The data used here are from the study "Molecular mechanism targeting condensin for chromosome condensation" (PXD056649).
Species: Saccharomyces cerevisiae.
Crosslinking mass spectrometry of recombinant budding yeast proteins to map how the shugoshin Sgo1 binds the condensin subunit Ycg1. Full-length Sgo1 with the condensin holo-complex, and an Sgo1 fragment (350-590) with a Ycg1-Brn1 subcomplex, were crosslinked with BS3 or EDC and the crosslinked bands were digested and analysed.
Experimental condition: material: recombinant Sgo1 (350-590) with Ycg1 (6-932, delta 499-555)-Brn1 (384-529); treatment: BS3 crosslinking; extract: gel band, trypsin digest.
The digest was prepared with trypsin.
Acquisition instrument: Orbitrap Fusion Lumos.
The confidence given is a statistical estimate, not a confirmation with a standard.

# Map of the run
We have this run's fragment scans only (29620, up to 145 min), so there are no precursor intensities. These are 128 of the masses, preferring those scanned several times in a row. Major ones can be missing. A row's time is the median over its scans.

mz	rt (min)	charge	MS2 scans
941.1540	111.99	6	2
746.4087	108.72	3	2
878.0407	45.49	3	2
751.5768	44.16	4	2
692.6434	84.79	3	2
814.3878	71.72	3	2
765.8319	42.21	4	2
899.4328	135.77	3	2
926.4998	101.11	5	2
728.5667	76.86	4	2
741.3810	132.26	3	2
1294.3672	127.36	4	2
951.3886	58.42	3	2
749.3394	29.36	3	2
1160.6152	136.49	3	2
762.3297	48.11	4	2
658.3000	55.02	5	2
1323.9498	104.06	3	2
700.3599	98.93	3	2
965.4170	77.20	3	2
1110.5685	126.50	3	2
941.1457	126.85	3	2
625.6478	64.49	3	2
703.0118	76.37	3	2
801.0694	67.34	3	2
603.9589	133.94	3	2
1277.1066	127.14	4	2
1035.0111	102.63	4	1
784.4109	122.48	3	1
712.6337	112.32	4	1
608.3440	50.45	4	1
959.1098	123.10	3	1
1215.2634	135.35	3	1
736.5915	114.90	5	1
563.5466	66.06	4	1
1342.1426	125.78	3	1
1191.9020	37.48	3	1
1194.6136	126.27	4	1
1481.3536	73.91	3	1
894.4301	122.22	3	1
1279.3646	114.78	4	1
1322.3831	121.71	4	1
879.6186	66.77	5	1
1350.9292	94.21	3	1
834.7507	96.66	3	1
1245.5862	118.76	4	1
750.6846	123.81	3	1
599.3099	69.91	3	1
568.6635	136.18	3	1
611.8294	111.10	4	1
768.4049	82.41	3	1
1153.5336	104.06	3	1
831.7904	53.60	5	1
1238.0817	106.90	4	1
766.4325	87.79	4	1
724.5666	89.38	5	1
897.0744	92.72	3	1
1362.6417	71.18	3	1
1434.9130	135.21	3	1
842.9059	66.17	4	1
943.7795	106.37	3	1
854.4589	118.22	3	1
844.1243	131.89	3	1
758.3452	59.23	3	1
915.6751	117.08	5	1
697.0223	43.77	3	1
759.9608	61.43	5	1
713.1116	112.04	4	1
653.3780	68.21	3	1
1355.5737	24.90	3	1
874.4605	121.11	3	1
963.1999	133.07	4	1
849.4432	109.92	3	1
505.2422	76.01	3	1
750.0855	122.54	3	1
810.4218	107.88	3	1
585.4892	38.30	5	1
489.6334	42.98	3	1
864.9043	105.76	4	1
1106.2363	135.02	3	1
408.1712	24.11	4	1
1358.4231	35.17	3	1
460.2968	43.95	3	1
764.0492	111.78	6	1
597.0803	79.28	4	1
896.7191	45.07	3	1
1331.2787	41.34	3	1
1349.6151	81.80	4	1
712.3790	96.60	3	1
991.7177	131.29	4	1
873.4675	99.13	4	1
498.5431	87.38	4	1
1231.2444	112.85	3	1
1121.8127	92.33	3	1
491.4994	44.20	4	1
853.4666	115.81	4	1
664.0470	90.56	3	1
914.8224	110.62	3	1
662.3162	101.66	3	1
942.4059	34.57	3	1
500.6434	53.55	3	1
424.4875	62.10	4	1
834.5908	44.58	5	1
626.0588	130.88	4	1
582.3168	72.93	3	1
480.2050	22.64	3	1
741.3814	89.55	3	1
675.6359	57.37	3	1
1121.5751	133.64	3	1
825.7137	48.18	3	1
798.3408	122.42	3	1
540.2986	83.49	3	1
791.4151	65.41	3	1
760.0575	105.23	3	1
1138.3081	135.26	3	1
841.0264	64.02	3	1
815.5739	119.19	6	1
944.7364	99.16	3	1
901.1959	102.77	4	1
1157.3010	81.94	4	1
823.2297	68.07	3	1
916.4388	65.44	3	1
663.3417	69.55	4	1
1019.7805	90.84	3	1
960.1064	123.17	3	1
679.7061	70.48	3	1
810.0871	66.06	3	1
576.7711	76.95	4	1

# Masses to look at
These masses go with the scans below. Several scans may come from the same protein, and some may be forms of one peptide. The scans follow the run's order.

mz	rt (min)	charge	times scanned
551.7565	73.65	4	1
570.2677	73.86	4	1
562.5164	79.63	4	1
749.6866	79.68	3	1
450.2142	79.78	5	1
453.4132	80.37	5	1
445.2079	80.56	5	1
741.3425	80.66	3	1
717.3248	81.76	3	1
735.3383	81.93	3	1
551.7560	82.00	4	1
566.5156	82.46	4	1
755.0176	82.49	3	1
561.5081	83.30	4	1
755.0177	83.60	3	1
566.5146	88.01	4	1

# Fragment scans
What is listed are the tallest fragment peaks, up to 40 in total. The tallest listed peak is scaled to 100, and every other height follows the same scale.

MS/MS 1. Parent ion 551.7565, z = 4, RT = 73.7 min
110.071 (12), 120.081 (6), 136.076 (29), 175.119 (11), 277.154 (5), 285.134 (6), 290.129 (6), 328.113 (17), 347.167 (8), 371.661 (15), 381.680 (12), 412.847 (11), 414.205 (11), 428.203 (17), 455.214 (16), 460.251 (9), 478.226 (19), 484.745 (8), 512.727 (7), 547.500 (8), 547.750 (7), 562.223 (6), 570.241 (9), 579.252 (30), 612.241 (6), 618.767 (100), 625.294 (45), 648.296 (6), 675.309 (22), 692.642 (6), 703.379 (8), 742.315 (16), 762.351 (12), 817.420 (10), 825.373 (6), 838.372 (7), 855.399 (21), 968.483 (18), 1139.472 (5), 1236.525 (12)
Top hit: KN[-17.0265]DTHYLLPDDFHFSTDR, probability 0.70
Fragment assignments:
ion	m/z
imm(H)	110.07
imm(F)	120.08
imm(Y)	136.08
y(1)	175.12
int. YL	277.15
int. FH	285.13
b(5)++	290.13
int. PDD	328.11
b(6)++	371.66
y(6)++	381.68
y(10)+++	412.85
b(7)++	428.20
y(7)++	455.21
y(4)	478.23
b(8)++	484.75
y(8)++	512.73
prec-NH3++++	547.50
prec-NH3++++ M+1	547.75
b(5)-NH3	562.22
y(9)++	570.24
b(5)	579.25
int. PDDFH	612.24
y(10)++	618.77
y(5)	625.29
b(11)++	648.30
y(11)++	675.31
y(17)+++	692.64
b(6)	742.32
y(6)	762.35
b(7)-NH3	838.37
b(7)	855.40
b(8)	968.48
y(9)	1139.47
y(10)	1236.53

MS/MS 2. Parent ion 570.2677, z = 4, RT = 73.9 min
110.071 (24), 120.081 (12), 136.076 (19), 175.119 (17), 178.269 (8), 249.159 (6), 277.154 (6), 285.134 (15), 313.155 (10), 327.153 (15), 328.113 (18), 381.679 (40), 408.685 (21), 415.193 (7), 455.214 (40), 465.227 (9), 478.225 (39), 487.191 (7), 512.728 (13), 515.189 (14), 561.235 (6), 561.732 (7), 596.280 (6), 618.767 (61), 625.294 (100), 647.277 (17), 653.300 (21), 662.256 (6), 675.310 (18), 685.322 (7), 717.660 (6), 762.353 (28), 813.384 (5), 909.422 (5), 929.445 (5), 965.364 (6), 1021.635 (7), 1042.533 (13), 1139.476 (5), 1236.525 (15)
Top hit: K[+57.0215]NDTHYLLPDDFHFSTDR, probability 0.65; else KND[+57.0215]THYLLPDDFHFSTDR, probability 0.05
These differ only in where the modification sits.
Fragment assignments for the leading candidate:
ion	m/z
imm(H)	110.07
imm(F)	120.08
imm(Y)	136.08
y(1)	175.12
int. YL-CO	249.16
int. YL	277.15
int. FH	285.13
b(5)++	327.15
int. PDD	328.11
y(6)++	381.68
b(6)++	408.69
b(3)	415.19
y(7)++	455.21
b(7)++	465.23
y(4)	478.23
y(8)++	512.73
int. DDFH	515.19
y(9)-H2O++	561.24
y(9)-NH3++	561.73
y(10)++	618.77
y(5)	625.29
b(5)	653.30
y(11)++	675.31
b(11)++	685.32
y(6)	762.35
y(13)++	813.38
y(7)	909.42
b(7)	929.45
b(8)	1042.53
y(9)	1139.48
y(10)	1236.53

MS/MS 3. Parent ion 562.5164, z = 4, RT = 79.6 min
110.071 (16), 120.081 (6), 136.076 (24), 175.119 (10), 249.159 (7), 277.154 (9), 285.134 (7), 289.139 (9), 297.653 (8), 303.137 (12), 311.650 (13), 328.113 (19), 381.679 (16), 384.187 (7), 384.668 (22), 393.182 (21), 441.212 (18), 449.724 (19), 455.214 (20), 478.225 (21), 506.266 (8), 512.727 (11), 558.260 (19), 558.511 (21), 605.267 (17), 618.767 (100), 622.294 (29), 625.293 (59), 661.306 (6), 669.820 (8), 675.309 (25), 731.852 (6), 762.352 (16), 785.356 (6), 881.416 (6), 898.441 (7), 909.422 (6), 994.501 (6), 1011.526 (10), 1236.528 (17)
Top hit: [+26.0157]-KNDTHYLLPDDFHFSTDR, probability 0.90
Fragment assignments:
ion	m/z
imm(H)	110.07
imm(F)	120.08
imm(Y)	136.08
y(1)	175.12
int. YL-CO	249.16
int. YL	277.15
int. FH	285.13
b(5)-NH3++	303.14
b(5)++	311.65
int. PDD	328.11
y(6)++	381.68
b(3)	384.19
b(6)-NH3++	384.67
b(6)++	393.18
b(7)-NH3++	441.21
b(7)++	449.72
y(7)++	455.21
y(4)	478.23
b(8)++	506.27
y(8)++	512.73
prec-NH3++++	558.26
prec-NH3++++ M+1	558.51
b(5)-NH3	605.27
y(10)++	618.77
b(5)	622.29
y(5)	625.29
b(11)-NH3++	661.31
b(11)++	669.82
y(11)++	675.31
y(12)++	731.85
y(6)	762.35
b(6)	785.36
b(7)-NH3	881.42
b(7)	898.44
y(7)	909.42
b(8)-NH3	994.50
b(8)	1011.53
y(10)	1236.53

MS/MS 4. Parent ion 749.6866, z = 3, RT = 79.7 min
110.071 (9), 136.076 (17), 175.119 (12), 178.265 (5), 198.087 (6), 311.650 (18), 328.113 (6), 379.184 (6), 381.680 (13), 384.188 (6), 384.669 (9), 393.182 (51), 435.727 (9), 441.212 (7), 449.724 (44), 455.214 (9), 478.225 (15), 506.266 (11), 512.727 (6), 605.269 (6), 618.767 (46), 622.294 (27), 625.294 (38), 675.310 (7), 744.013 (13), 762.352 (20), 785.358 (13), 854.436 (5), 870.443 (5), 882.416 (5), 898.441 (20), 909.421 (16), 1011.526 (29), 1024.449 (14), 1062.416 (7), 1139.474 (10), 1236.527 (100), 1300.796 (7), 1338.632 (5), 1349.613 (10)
Same neutral mass as scan 3, in a different charge state and at about the same time. The peaks in common include that scan's y(6), y(6)++, y(7), y(7)++, y(8)++, y(10), y(10)++ and y(11)++.
Top hit: [+26.0157]-KNDTHYLLPDDFHFSTDR, probability 0.90
Fragment assignments:
ion	m/z
imm(H)	110.07
imm(Y)	136.08
y(1)	175.12
b(5)++	311.65
int. PDD	328.11
y(6)++	381.68
b(3)	384.19
b(6)-NH3++	384.67
b(6)++	393.18
b(7)-NH3++	441.21
b(7)++	449.72
y(7)++	455.21
y(4)	478.23
b(8)++	506.27
y(8)++	512.73
b(5)-NH3	605.27
y(10)++	618.77
b(5)	622.29
y(5)	625.29
y(11)++	675.31
prec-NH3+++	744.01
y(6)	762.35
b(6)	785.36
a(7)	870.44
b(7)	898.44
y(7)	909.42
b(8)	1011.53
y(8)	1024.45
y(9)	1139.47
y(10)	1236.53
b(11)	1338.63
y(11)	1349.61

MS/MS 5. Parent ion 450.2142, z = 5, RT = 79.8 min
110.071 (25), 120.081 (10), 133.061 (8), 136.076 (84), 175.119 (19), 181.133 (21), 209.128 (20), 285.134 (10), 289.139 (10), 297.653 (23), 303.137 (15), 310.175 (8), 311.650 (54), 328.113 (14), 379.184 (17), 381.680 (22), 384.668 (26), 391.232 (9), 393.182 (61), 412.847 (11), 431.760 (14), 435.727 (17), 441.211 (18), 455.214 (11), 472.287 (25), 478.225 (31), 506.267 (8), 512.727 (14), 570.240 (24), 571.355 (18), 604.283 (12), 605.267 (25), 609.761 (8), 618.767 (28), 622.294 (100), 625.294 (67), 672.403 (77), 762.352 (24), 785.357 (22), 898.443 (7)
Same neutral mass as scan 3, at another charge and at about the same time. Recurring here: scan 3's y(1), y(4), y(5), y(6), y(6)++, y(7)++, y(8)++ and y(10)++.
Top hit: [+26.0157]-KNDTHYLLPDDFHFSTDR, probability 0.90
Fragment assignments:
ion	m/z
imm(H)	110.07
imm(F)	120.08
imm(Y)	136.08
y(1)	175.12
int. FH	285.13
b(5)-NH3++	303.14
b(5)++	311.65
int. PDD	328.11
y(6)++	381.68
b(6)-NH3++	384.67
b(6)++	393.18
y(10)+++	412.85
b(7)-NH3++	441.21
y(7)++	455.21
y(4)	478.23
b(8)++	506.27
y(8)++	512.73
y(9)++	570.24
b(5)-H2O	604.28
b(5)-NH3	605.27
y(10)-H2O++	609.76
y(10)++	618.77
b(5)	622.29
y(5)	625.29
y(6)	762.35
b(6)	785.36
b(7)	898.44

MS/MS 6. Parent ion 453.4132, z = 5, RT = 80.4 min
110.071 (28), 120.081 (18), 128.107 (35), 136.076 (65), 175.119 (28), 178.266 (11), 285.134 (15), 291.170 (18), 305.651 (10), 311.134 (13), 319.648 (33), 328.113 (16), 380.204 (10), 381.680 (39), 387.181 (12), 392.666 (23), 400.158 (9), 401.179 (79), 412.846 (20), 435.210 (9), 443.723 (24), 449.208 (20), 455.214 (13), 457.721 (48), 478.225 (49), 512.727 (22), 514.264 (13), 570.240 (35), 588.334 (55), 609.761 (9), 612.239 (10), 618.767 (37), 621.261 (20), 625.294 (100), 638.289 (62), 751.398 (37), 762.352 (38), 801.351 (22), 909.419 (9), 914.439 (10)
Compared with scan 4, the neutral mass is about 15.99 Da heavier. The peaks in common include scan 4's y(4), y(5), y(6), y(6)++, y(7), y(7)++, y(8)++ and y(10)++. Shifted by that mass, divided by the ion's charge: scan 4's b(5) to 638.29, b(5)++ to 319.65, b(6) to 801.35, b(6)++ to 401.18, b(7) to 914.44.
Top hit: [+42.0106]-KNDTHYLLPDDFHFSTDR, probability 0.85
Fragment assignments:
ion	m/z
imm(H)	110.07
imm(F)	120.08
imm(Y)	136.08
y(1)	175.12
int. FH	285.13
b(5)-NH3++	311.13
b(5)++	319.65
int. PDD	328.11
y(6)++	381.68
b(6)-NH3++	392.67
int. DFH	400.16
b(6)++	401.18
y(10)+++	412.85
b(7)-NH3++	449.21
y(7)++	455.21
b(7)++	457.72
y(4)	478.23
y(8)++	512.73
b(8)++	514.26
y(9)++	570.24
y(10)-H2O++	609.76
int. PDDFH	612.24
y(10)++	618.77
b(5)-NH3	621.26
y(5)	625.29
b(5)	638.29
y(6)	762.35
b(6)	801.35
y(7)	909.42
b(7)	914.44

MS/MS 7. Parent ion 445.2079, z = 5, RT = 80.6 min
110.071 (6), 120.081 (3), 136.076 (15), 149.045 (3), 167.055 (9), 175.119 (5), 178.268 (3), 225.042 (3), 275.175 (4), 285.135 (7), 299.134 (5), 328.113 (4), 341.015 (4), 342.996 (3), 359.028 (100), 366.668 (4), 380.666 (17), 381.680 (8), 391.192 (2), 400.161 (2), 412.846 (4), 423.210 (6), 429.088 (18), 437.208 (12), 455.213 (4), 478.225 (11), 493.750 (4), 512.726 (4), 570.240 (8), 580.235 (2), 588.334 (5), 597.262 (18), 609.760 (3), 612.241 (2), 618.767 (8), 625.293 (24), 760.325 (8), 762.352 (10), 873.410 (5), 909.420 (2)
Compared with scan 5, this peptide measures about 25.03 Da lighter. The peaks in common include that scan's y(5), y(6), y(6)++, y(7)++, y(8)++, y(9)++, y(10)++ and y(10)+++. Shifted by that mass, divided by the ion's charge: that scan's b(5) to 597.26, b(5)++ to 299.13, b(6) to 760.33, b(6)++ to 380.67, b(7) to 873.41.
Top hit: KN[+0.9840]DTHYLLPDDFHFSTDR, probability 0.95
Fragment assignments:
ion	m/z
imm(H)	110.07
imm(F)	120.08
imm(Y)	136.08
y(1)	175.12
int. FH	285.14
b(5)++	299.13
int. PDD	328.11
b(6)++	380.67
y(6)++	381.68
y(3)	391.19
int. DFH	400.16
y(10)+++	412.85
b(7)++	437.21
y(7)++	455.21
y(4)	478.23
b(8)++	493.75
y(8)++	512.73
y(9)++	570.24
b(5)-NH3	580.24
b(5)	597.26
y(10)-H2O++	609.76
int. PDDFH	612.24
y(10)++	618.77
y(5)	625.29
b(6)	760.33
y(6)	762.35
b(7)	873.41
y(7)	909.42

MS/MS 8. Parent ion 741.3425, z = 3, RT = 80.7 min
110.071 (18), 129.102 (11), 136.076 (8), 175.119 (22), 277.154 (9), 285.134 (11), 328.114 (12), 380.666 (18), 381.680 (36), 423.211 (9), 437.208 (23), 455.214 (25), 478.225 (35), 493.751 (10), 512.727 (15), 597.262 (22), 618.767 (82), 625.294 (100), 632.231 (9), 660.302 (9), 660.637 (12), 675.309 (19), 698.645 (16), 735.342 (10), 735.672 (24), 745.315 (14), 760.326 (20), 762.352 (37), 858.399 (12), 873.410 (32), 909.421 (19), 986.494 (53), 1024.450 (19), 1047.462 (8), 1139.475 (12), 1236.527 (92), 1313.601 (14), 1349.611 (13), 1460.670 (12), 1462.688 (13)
The same neutral mass as scan 7, at another charge and at about the same time. Recurring here: that scan's y(4), y(5), y(6), y(6)++, y(7), y(7)++, y(8)++ and y(10)++.
Top hit: KN[+0.9840]DTHYLLPDDFHFSTDR, probability 0.95
Fragment assignments:
ion	m/z
imm(H)	110.07
imm(Y)	136.08
y(1)	175.12
int. YL	277.15
int. FH	285.13
int. PDD	328.11
b(6)++	380.67
y(6)++	381.68
b(7)++	437.21
y(7)++	455.21
y(4)	478.23
b(8)++	493.75
y(8)++	512.73
b(5)	597.26
y(10)++	618.77
y(5)	625.29
y(16)+++	660.30
y(16)+++ M+1	660.64
y(11)++	675.31
y(17)+++	698.65
prec-H2O+++	735.34
prec-NH3+++	735.67
b(6)	760.33
y(6)	762.35
b(7)	873.41
y(7)	909.42
b(8)	986.49
y(8)	1024.45
y(17)++	1047.46
y(9)	1139.48
y(10)	1236.53
b(11)	1313.60
y(11)	1349.61
b(12)	1460.67
y(12)	1462.69

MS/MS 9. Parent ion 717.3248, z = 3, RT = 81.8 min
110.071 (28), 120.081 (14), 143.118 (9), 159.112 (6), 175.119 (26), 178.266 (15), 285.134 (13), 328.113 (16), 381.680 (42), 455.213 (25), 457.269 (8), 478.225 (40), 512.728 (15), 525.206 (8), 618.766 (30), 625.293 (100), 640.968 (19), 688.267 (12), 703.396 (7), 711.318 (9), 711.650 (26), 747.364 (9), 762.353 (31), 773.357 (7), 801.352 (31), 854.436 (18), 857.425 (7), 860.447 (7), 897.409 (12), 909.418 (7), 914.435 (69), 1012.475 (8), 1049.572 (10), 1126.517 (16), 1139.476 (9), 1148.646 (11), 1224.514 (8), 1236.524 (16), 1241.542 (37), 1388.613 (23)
Compared with scan 7, this peptide measures about 72.05 Da lighter. Recurring here: scan 7's y(4), y(5), y(6), y(6)++, y(7), y(7)++, y(8)++ and y(10)++. Moved by the same mass: that scan's b(5) to 525.21 (b(4) here), b(6) to 688.27 (b(5) here), b(7) to 801.35 (b(6) here).
Top hit: NDTH[+57.0215]YLLPDDFHFSTDR, probability 0.55; else ND[+57.0215]THYLLPDDFHFSTDR, probability 0.15
These differ only in where the modification sits.
Fragment assignments for the leading candidate:
ion	m/z
imm(H)	110.07
imm(F)	120.08
y(1)	175.12
int. FH	285.13
int. PDD	328.11
y(6)++	381.68
y(7)++	455.21
y(4)	478.23
y(8)++	512.73
b(4)	525.21
y(10)++	618.77
y(5)	625.29
y(15)+++	640.97
b(5)	688.27
prec-H2O+++	711.32
prec-NH3+++	711.65
y(6)	762.35
a(6)	773.36
b(6)	801.35
b(7)-NH3	897.41
y(7)	909.42
b(7)	914.44
b(9)	1126.52
y(9)	1139.48
b(10)-NH3	1224.51
y(10)	1236.52
b(10)	1241.54
b(11)	1388.61

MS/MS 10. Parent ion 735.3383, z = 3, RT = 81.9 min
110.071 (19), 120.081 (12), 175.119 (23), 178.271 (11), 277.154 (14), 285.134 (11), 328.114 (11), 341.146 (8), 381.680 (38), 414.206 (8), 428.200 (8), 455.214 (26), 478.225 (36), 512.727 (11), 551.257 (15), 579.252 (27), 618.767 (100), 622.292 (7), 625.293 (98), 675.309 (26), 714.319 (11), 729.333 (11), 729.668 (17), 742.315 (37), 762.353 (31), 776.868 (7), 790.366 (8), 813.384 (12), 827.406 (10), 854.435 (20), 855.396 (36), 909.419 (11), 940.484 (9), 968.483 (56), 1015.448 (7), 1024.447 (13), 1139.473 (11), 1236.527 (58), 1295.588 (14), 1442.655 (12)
Against scan 7, the neutral mass is about 18.01 Da lighter. Recurring here: scan 7's y(4), y(5), y(6), y(6)++, y(7), y(7)++, y(8)++ and y(10)++. Shifted by that mass, divided by the ion's charge: that scan's b(5) to 579.25, b(6) to 742.32, b(7) to 855.40, b(7)++ to 428.20.
Top hit: KN[-17.0265]DTHYLLPDDFHFSTDR, probability 0.65
Fragment assignments:
ion	m/z
imm(H)	110.07
imm(F)	120.08
y(1)	175.12
int. YL	277.15
int. FH	285.13
int. PDD	328.11
b(3)	341.15
y(6)++	381.68
b(7)++	428.20
y(7)++	455.21
y(4)	478.23
y(8)++	512.73
a(5)	551.26
b(5)	579.25
y(10)++	618.77
y(5)	625.29
y(11)++	675.31
a(6)	714.32
prec-H2O+++	729.33
prec-NH3+++	729.67
b(6)	742.32
y(6)	762.35
b(13)++	790.37
y(13)++	813.38
a(7)	827.41
b(7)	855.40
y(7)	909.42
a(8)	940.48
b(8)	968.48
b(17)++	1015.45
y(8)	1024.45
y(9)	1139.47
y(10)	1236.53
b(11)	1295.59
b(12)	1442.66

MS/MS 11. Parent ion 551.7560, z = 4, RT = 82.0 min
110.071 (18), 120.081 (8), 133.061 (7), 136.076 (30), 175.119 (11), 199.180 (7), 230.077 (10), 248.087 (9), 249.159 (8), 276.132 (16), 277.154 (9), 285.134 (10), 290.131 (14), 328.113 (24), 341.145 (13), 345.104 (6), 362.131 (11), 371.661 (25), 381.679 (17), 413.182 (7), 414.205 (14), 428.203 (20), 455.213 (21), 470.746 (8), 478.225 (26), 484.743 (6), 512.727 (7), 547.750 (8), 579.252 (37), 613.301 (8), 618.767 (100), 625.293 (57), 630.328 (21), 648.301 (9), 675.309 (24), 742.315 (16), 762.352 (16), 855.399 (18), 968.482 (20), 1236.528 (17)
Against scan 7, this peptide measures about 18.01 Da lighter. Shared peaks include scan 7's y(1), y(4), y(5), y(6), y(6)++, y(7)++, y(8)++ and y(10)++. Shifted by that mass, divided by the ion's charge: scan 7's b(5) to 579.25, b(5)++ to 290.13, b(6) to 742.32, b(6)++ to 371.66, b(7) to 855.40.
Top hit: KN[-17.0265]DTHYLLPDDFHFSTDR, probability 0.70
Fragment assignments:
ion	m/z
imm(H)	110.07
imm(F)	120.08
imm(Y)	136.08
y(1)	175.12
int. YL-CO	249.16
int. YL	277.15
int. FH	285.13
b(5)++	290.13
int. PDD	328.11
b(3)	341.15
b(6)++	371.66
y(6)++	381.68
b(7)++	428.20
y(7)++	455.21
y(4)	478.23
b(8)++	484.74
y(8)++	512.73
b(5)	579.25
y(10)++	618.77
y(5)	625.29
b(11)++	648.30
y(11)++	675.31
b(6)	742.32
y(6)	762.35
b(7)	855.40
b(8)	968.48
y(10)	1236.53

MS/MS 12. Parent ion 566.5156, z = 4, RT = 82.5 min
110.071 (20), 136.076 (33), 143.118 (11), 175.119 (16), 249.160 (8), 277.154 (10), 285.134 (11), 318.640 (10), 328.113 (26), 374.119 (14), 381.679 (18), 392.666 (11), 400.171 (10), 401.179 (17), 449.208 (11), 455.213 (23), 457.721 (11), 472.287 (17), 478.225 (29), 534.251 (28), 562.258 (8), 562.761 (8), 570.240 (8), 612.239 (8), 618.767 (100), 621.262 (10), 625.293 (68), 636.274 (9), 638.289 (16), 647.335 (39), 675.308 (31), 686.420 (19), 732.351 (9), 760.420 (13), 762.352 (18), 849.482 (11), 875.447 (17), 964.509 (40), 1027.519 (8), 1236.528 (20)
The same neutral mass as scan 6, in a different charge state, but 2 min later. Shared peaks include that scan's y(1), y(4), y(5), y(6), y(6)++, y(7)++, y(9)++ and y(10)++.
Top hit: [+42.0106]-KNDTHYLLPDDFHFSTDR, probability 0.85
Fragment assignments:
ion	m/z
imm(H)	110.07
imm(Y)	136.08
a(1)	143.12
y(1)	175.12
int. YL-CO	249.16
int. YL	277.15
int. FH	285.13
int. PDD	328.11
y(6)++	381.68
b(6)-NH3++	392.67
b(6)++	401.18
b(7)-NH3++	449.21
y(7)++	455.21
b(7)++	457.72
y(4)	478.23
prec-NH3++++	562.26
y(9)++	570.24
int. PDDFH	612.24
y(10)++	618.77
b(5)-NH3	621.26
y(5)	625.29
b(5)	638.29
y(11)++	675.31
y(6)	762.35
b(8)	1027.52
y(10)	1236.53

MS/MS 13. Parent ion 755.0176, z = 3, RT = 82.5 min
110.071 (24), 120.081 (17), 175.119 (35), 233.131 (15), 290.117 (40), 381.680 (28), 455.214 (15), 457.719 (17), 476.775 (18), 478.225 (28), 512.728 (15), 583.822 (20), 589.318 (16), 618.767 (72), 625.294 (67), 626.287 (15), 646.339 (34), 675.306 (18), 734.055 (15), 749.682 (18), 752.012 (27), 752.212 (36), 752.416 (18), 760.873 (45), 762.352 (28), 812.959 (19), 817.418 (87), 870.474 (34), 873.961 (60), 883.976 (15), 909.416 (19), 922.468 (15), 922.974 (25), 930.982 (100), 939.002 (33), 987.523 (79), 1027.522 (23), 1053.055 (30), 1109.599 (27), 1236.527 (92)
Top hit: [+42.0106]-KNDTHYLLPDDFHFSTDR, probability 0.35
Fragment assignments:
ion	m/z
imm(H)	110.07
imm(F)	120.08
y(1)	175.12
y(6)++	381.68
y(7)++	455.21
b(7)++	457.72
y(4)	478.23
y(8)++	512.73
y(10)++	618.77
y(5)	625.29
y(11)++	675.31
y(6)	762.35
y(7)	909.42
b(8)	1027.52
y(10)	1236.53

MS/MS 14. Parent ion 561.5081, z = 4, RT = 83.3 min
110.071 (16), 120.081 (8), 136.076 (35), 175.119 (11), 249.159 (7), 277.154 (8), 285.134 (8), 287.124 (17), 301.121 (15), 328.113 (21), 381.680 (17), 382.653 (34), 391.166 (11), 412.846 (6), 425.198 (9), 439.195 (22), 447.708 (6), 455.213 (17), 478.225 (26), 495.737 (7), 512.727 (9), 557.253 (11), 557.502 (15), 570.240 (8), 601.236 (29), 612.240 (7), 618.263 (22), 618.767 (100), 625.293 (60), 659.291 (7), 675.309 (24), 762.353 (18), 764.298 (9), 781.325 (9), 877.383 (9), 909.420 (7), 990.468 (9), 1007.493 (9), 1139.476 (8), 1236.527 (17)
Against scan 5, the neutral mass is about 4.03 Da lighter. Shared peaks include scan 5's y(5), y(6), y(6)++, y(7)++, y(8)++, y(9)++, y(10)++ and y(10)+++. Shifted by that mass, divided by the ion's charge: that scan's b(5) to 618.26, b(6) to 781.33, b(6)++ to 391.17.
Top hit: KNDTHYLLPDDFHFSTDR, carrying a sodium ion in place of a proton (+21.982 Da) at an undetermined site, probability 0.90
Fragment assignments:
ion	m/z
imm(H)	110.07
imm(F)	120.08
imm(Y)	136.08
y(1)	175.12
int. YL-CO	249.16
int. YL	277.15
int. FH	285.13
b(5)-NH3++	301.12
int. PDD	328.11
y(6)++	381.68
b(6)-NH3++	382.65
b(6)++	391.17
y(10)+++	412.85
b(7)-NH3++	439.20
b(7)++	447.71
y(7)++	455.21
y(4)	478.23
b(8)-NH3++	495.74
y(8)++	512.73
prec-NH3++++	557.25
prec-NH3++++ M+1	557.50
y(9)++	570.24
b(5)-NH3	601.24
int. PDDFH	612.24
b(5)	618.26
y(10)++	618.77
y(5)	625.29
b(11)-NH3++	659.29
y(11)++	675.31
y(6)	762.35
b(6)-NH3	764.30
b(6)	781.33
b(7)-NH3	877.38
y(7)	909.42
b(8)-NH3	990.47
b(8)	1007.49
y(9)	1139.48
y(10)	1236.53

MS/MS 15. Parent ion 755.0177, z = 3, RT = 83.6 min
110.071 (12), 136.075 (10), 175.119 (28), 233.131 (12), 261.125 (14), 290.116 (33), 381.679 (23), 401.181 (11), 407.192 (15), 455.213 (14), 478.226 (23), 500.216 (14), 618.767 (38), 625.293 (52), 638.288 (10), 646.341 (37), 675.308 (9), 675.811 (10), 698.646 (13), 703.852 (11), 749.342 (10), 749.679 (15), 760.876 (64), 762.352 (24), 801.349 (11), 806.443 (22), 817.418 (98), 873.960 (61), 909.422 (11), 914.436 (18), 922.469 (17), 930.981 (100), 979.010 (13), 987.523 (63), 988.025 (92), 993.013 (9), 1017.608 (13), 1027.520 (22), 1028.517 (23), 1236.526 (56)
The same neutral mass as scan 6, in a different charge state, but 3 min later. The peaks in common include that scan's y(1), y(4), y(5), y(6), y(6)++, y(7), y(7)++ and y(10)++.
Top hit: [+42.0106]-KNDTHYLLPDDFHFSTDR, probability 0.80
Fragment assignments:
ion	m/z
imm(H)	110.07
imm(Y)	136.08
y(1)	175.12
y(6)++	381.68
b(6)++	401.18
y(7)++	455.21
y(4)	478.23
y(10)++	618.77
y(5)	625.29
b(5)	638.29
y(11)++	675.31
y(11)++ M+1	675.81
prec-NH3+++	749.34
prec-NH3+++ M+1	749.68
y(6)	762.35
b(6)	801.35
y(7)	909.42
b(7)	914.44
b(8)	1027.52
b(8) M+1	1028.52
y(10)	1236.53

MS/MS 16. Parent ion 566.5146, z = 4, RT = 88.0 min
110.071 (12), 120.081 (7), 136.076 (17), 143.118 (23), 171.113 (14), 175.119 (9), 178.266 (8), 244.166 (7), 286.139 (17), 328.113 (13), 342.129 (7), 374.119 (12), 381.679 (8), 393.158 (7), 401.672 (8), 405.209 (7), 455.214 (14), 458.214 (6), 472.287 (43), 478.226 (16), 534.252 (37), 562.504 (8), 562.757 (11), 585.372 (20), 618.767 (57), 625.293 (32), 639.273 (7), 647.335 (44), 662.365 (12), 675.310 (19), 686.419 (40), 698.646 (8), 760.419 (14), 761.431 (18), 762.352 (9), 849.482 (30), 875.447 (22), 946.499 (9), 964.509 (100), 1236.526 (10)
Top hit: [+42.0106]-KNDTHYLLPDDFHFSTDR, probability 0.40
Fragment assignments:
ion	m/z
imm(H)	110.07
imm(F)	120.08
imm(Y)	136.08
a(1)	143.12
b(1)	171.11
y(1)	175.12
int. PDD	328.11
y(6)++	381.68
y(7)++	455.21
y(4)	478.23
y(10)++	618.77
y(5)	625.29
y(11)++	675.31
y(6)	762.35
y(10)	1236.53

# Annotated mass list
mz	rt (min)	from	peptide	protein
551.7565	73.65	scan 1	KN[-17.0265]DTHYLLPDDFHFSTDR (uncertain)	BRN1, if the peptide is right
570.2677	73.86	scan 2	K[+57.0215]NDTHYLLPDDFHFSTDR (uncertain)	BRN1, if the peptide is right
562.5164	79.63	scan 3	[+26.0157]-KNDTHYLLPDDFHFSTDR	BRN1
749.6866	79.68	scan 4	[+26.0157]-KNDTHYLLPDDFHFSTDR	BRN1
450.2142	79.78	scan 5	[+26.0157]-KNDTHYLLPDDFHFSTDR	BRN1
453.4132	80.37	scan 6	[+42.0106]-KNDTHYLLPDDFHFSTDR	BRN1
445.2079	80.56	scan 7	KN[+0.9840]DTHYLLPDDFHFSTDR	BRN1
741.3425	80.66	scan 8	KN[+0.9840]DTHYLLPDDFHFSTDR	BRN1
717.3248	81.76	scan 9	NDTH[+57.0215]YLLPDDFHFSTDR (uncertain)	BRN1, if the peptide is right
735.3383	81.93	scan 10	KN[-17.0265]DTHYLLPDDFHFSTDR (uncertain)	BRN1, if the peptide is right
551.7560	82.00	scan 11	KN[-17.0265]DTHYLLPDDFHFSTDR (uncertain)	BRN1, if the peptide is right
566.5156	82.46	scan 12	[+42.0106]-KNDTHYLLPDDFHFSTDR	BRN1
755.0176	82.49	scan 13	[+42.0106]-KNDTHYLLPDDFHFSTDR (only a guess)	BRN1, if the peptide is right
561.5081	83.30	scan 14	KNDTHYLLPDDFHFSTDR + a sodium ion in place of a proton (+21.982 Da) (site open)	BRN1
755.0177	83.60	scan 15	[+42.0106]-KNDTHYLLPDDFHFSTDR (uncertain)	BRN1, if the peptide is right
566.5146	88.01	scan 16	[+42.0106]-KNDTHYLLPDDFHFSTDR (only a guess)	BRN1, if the peptide is right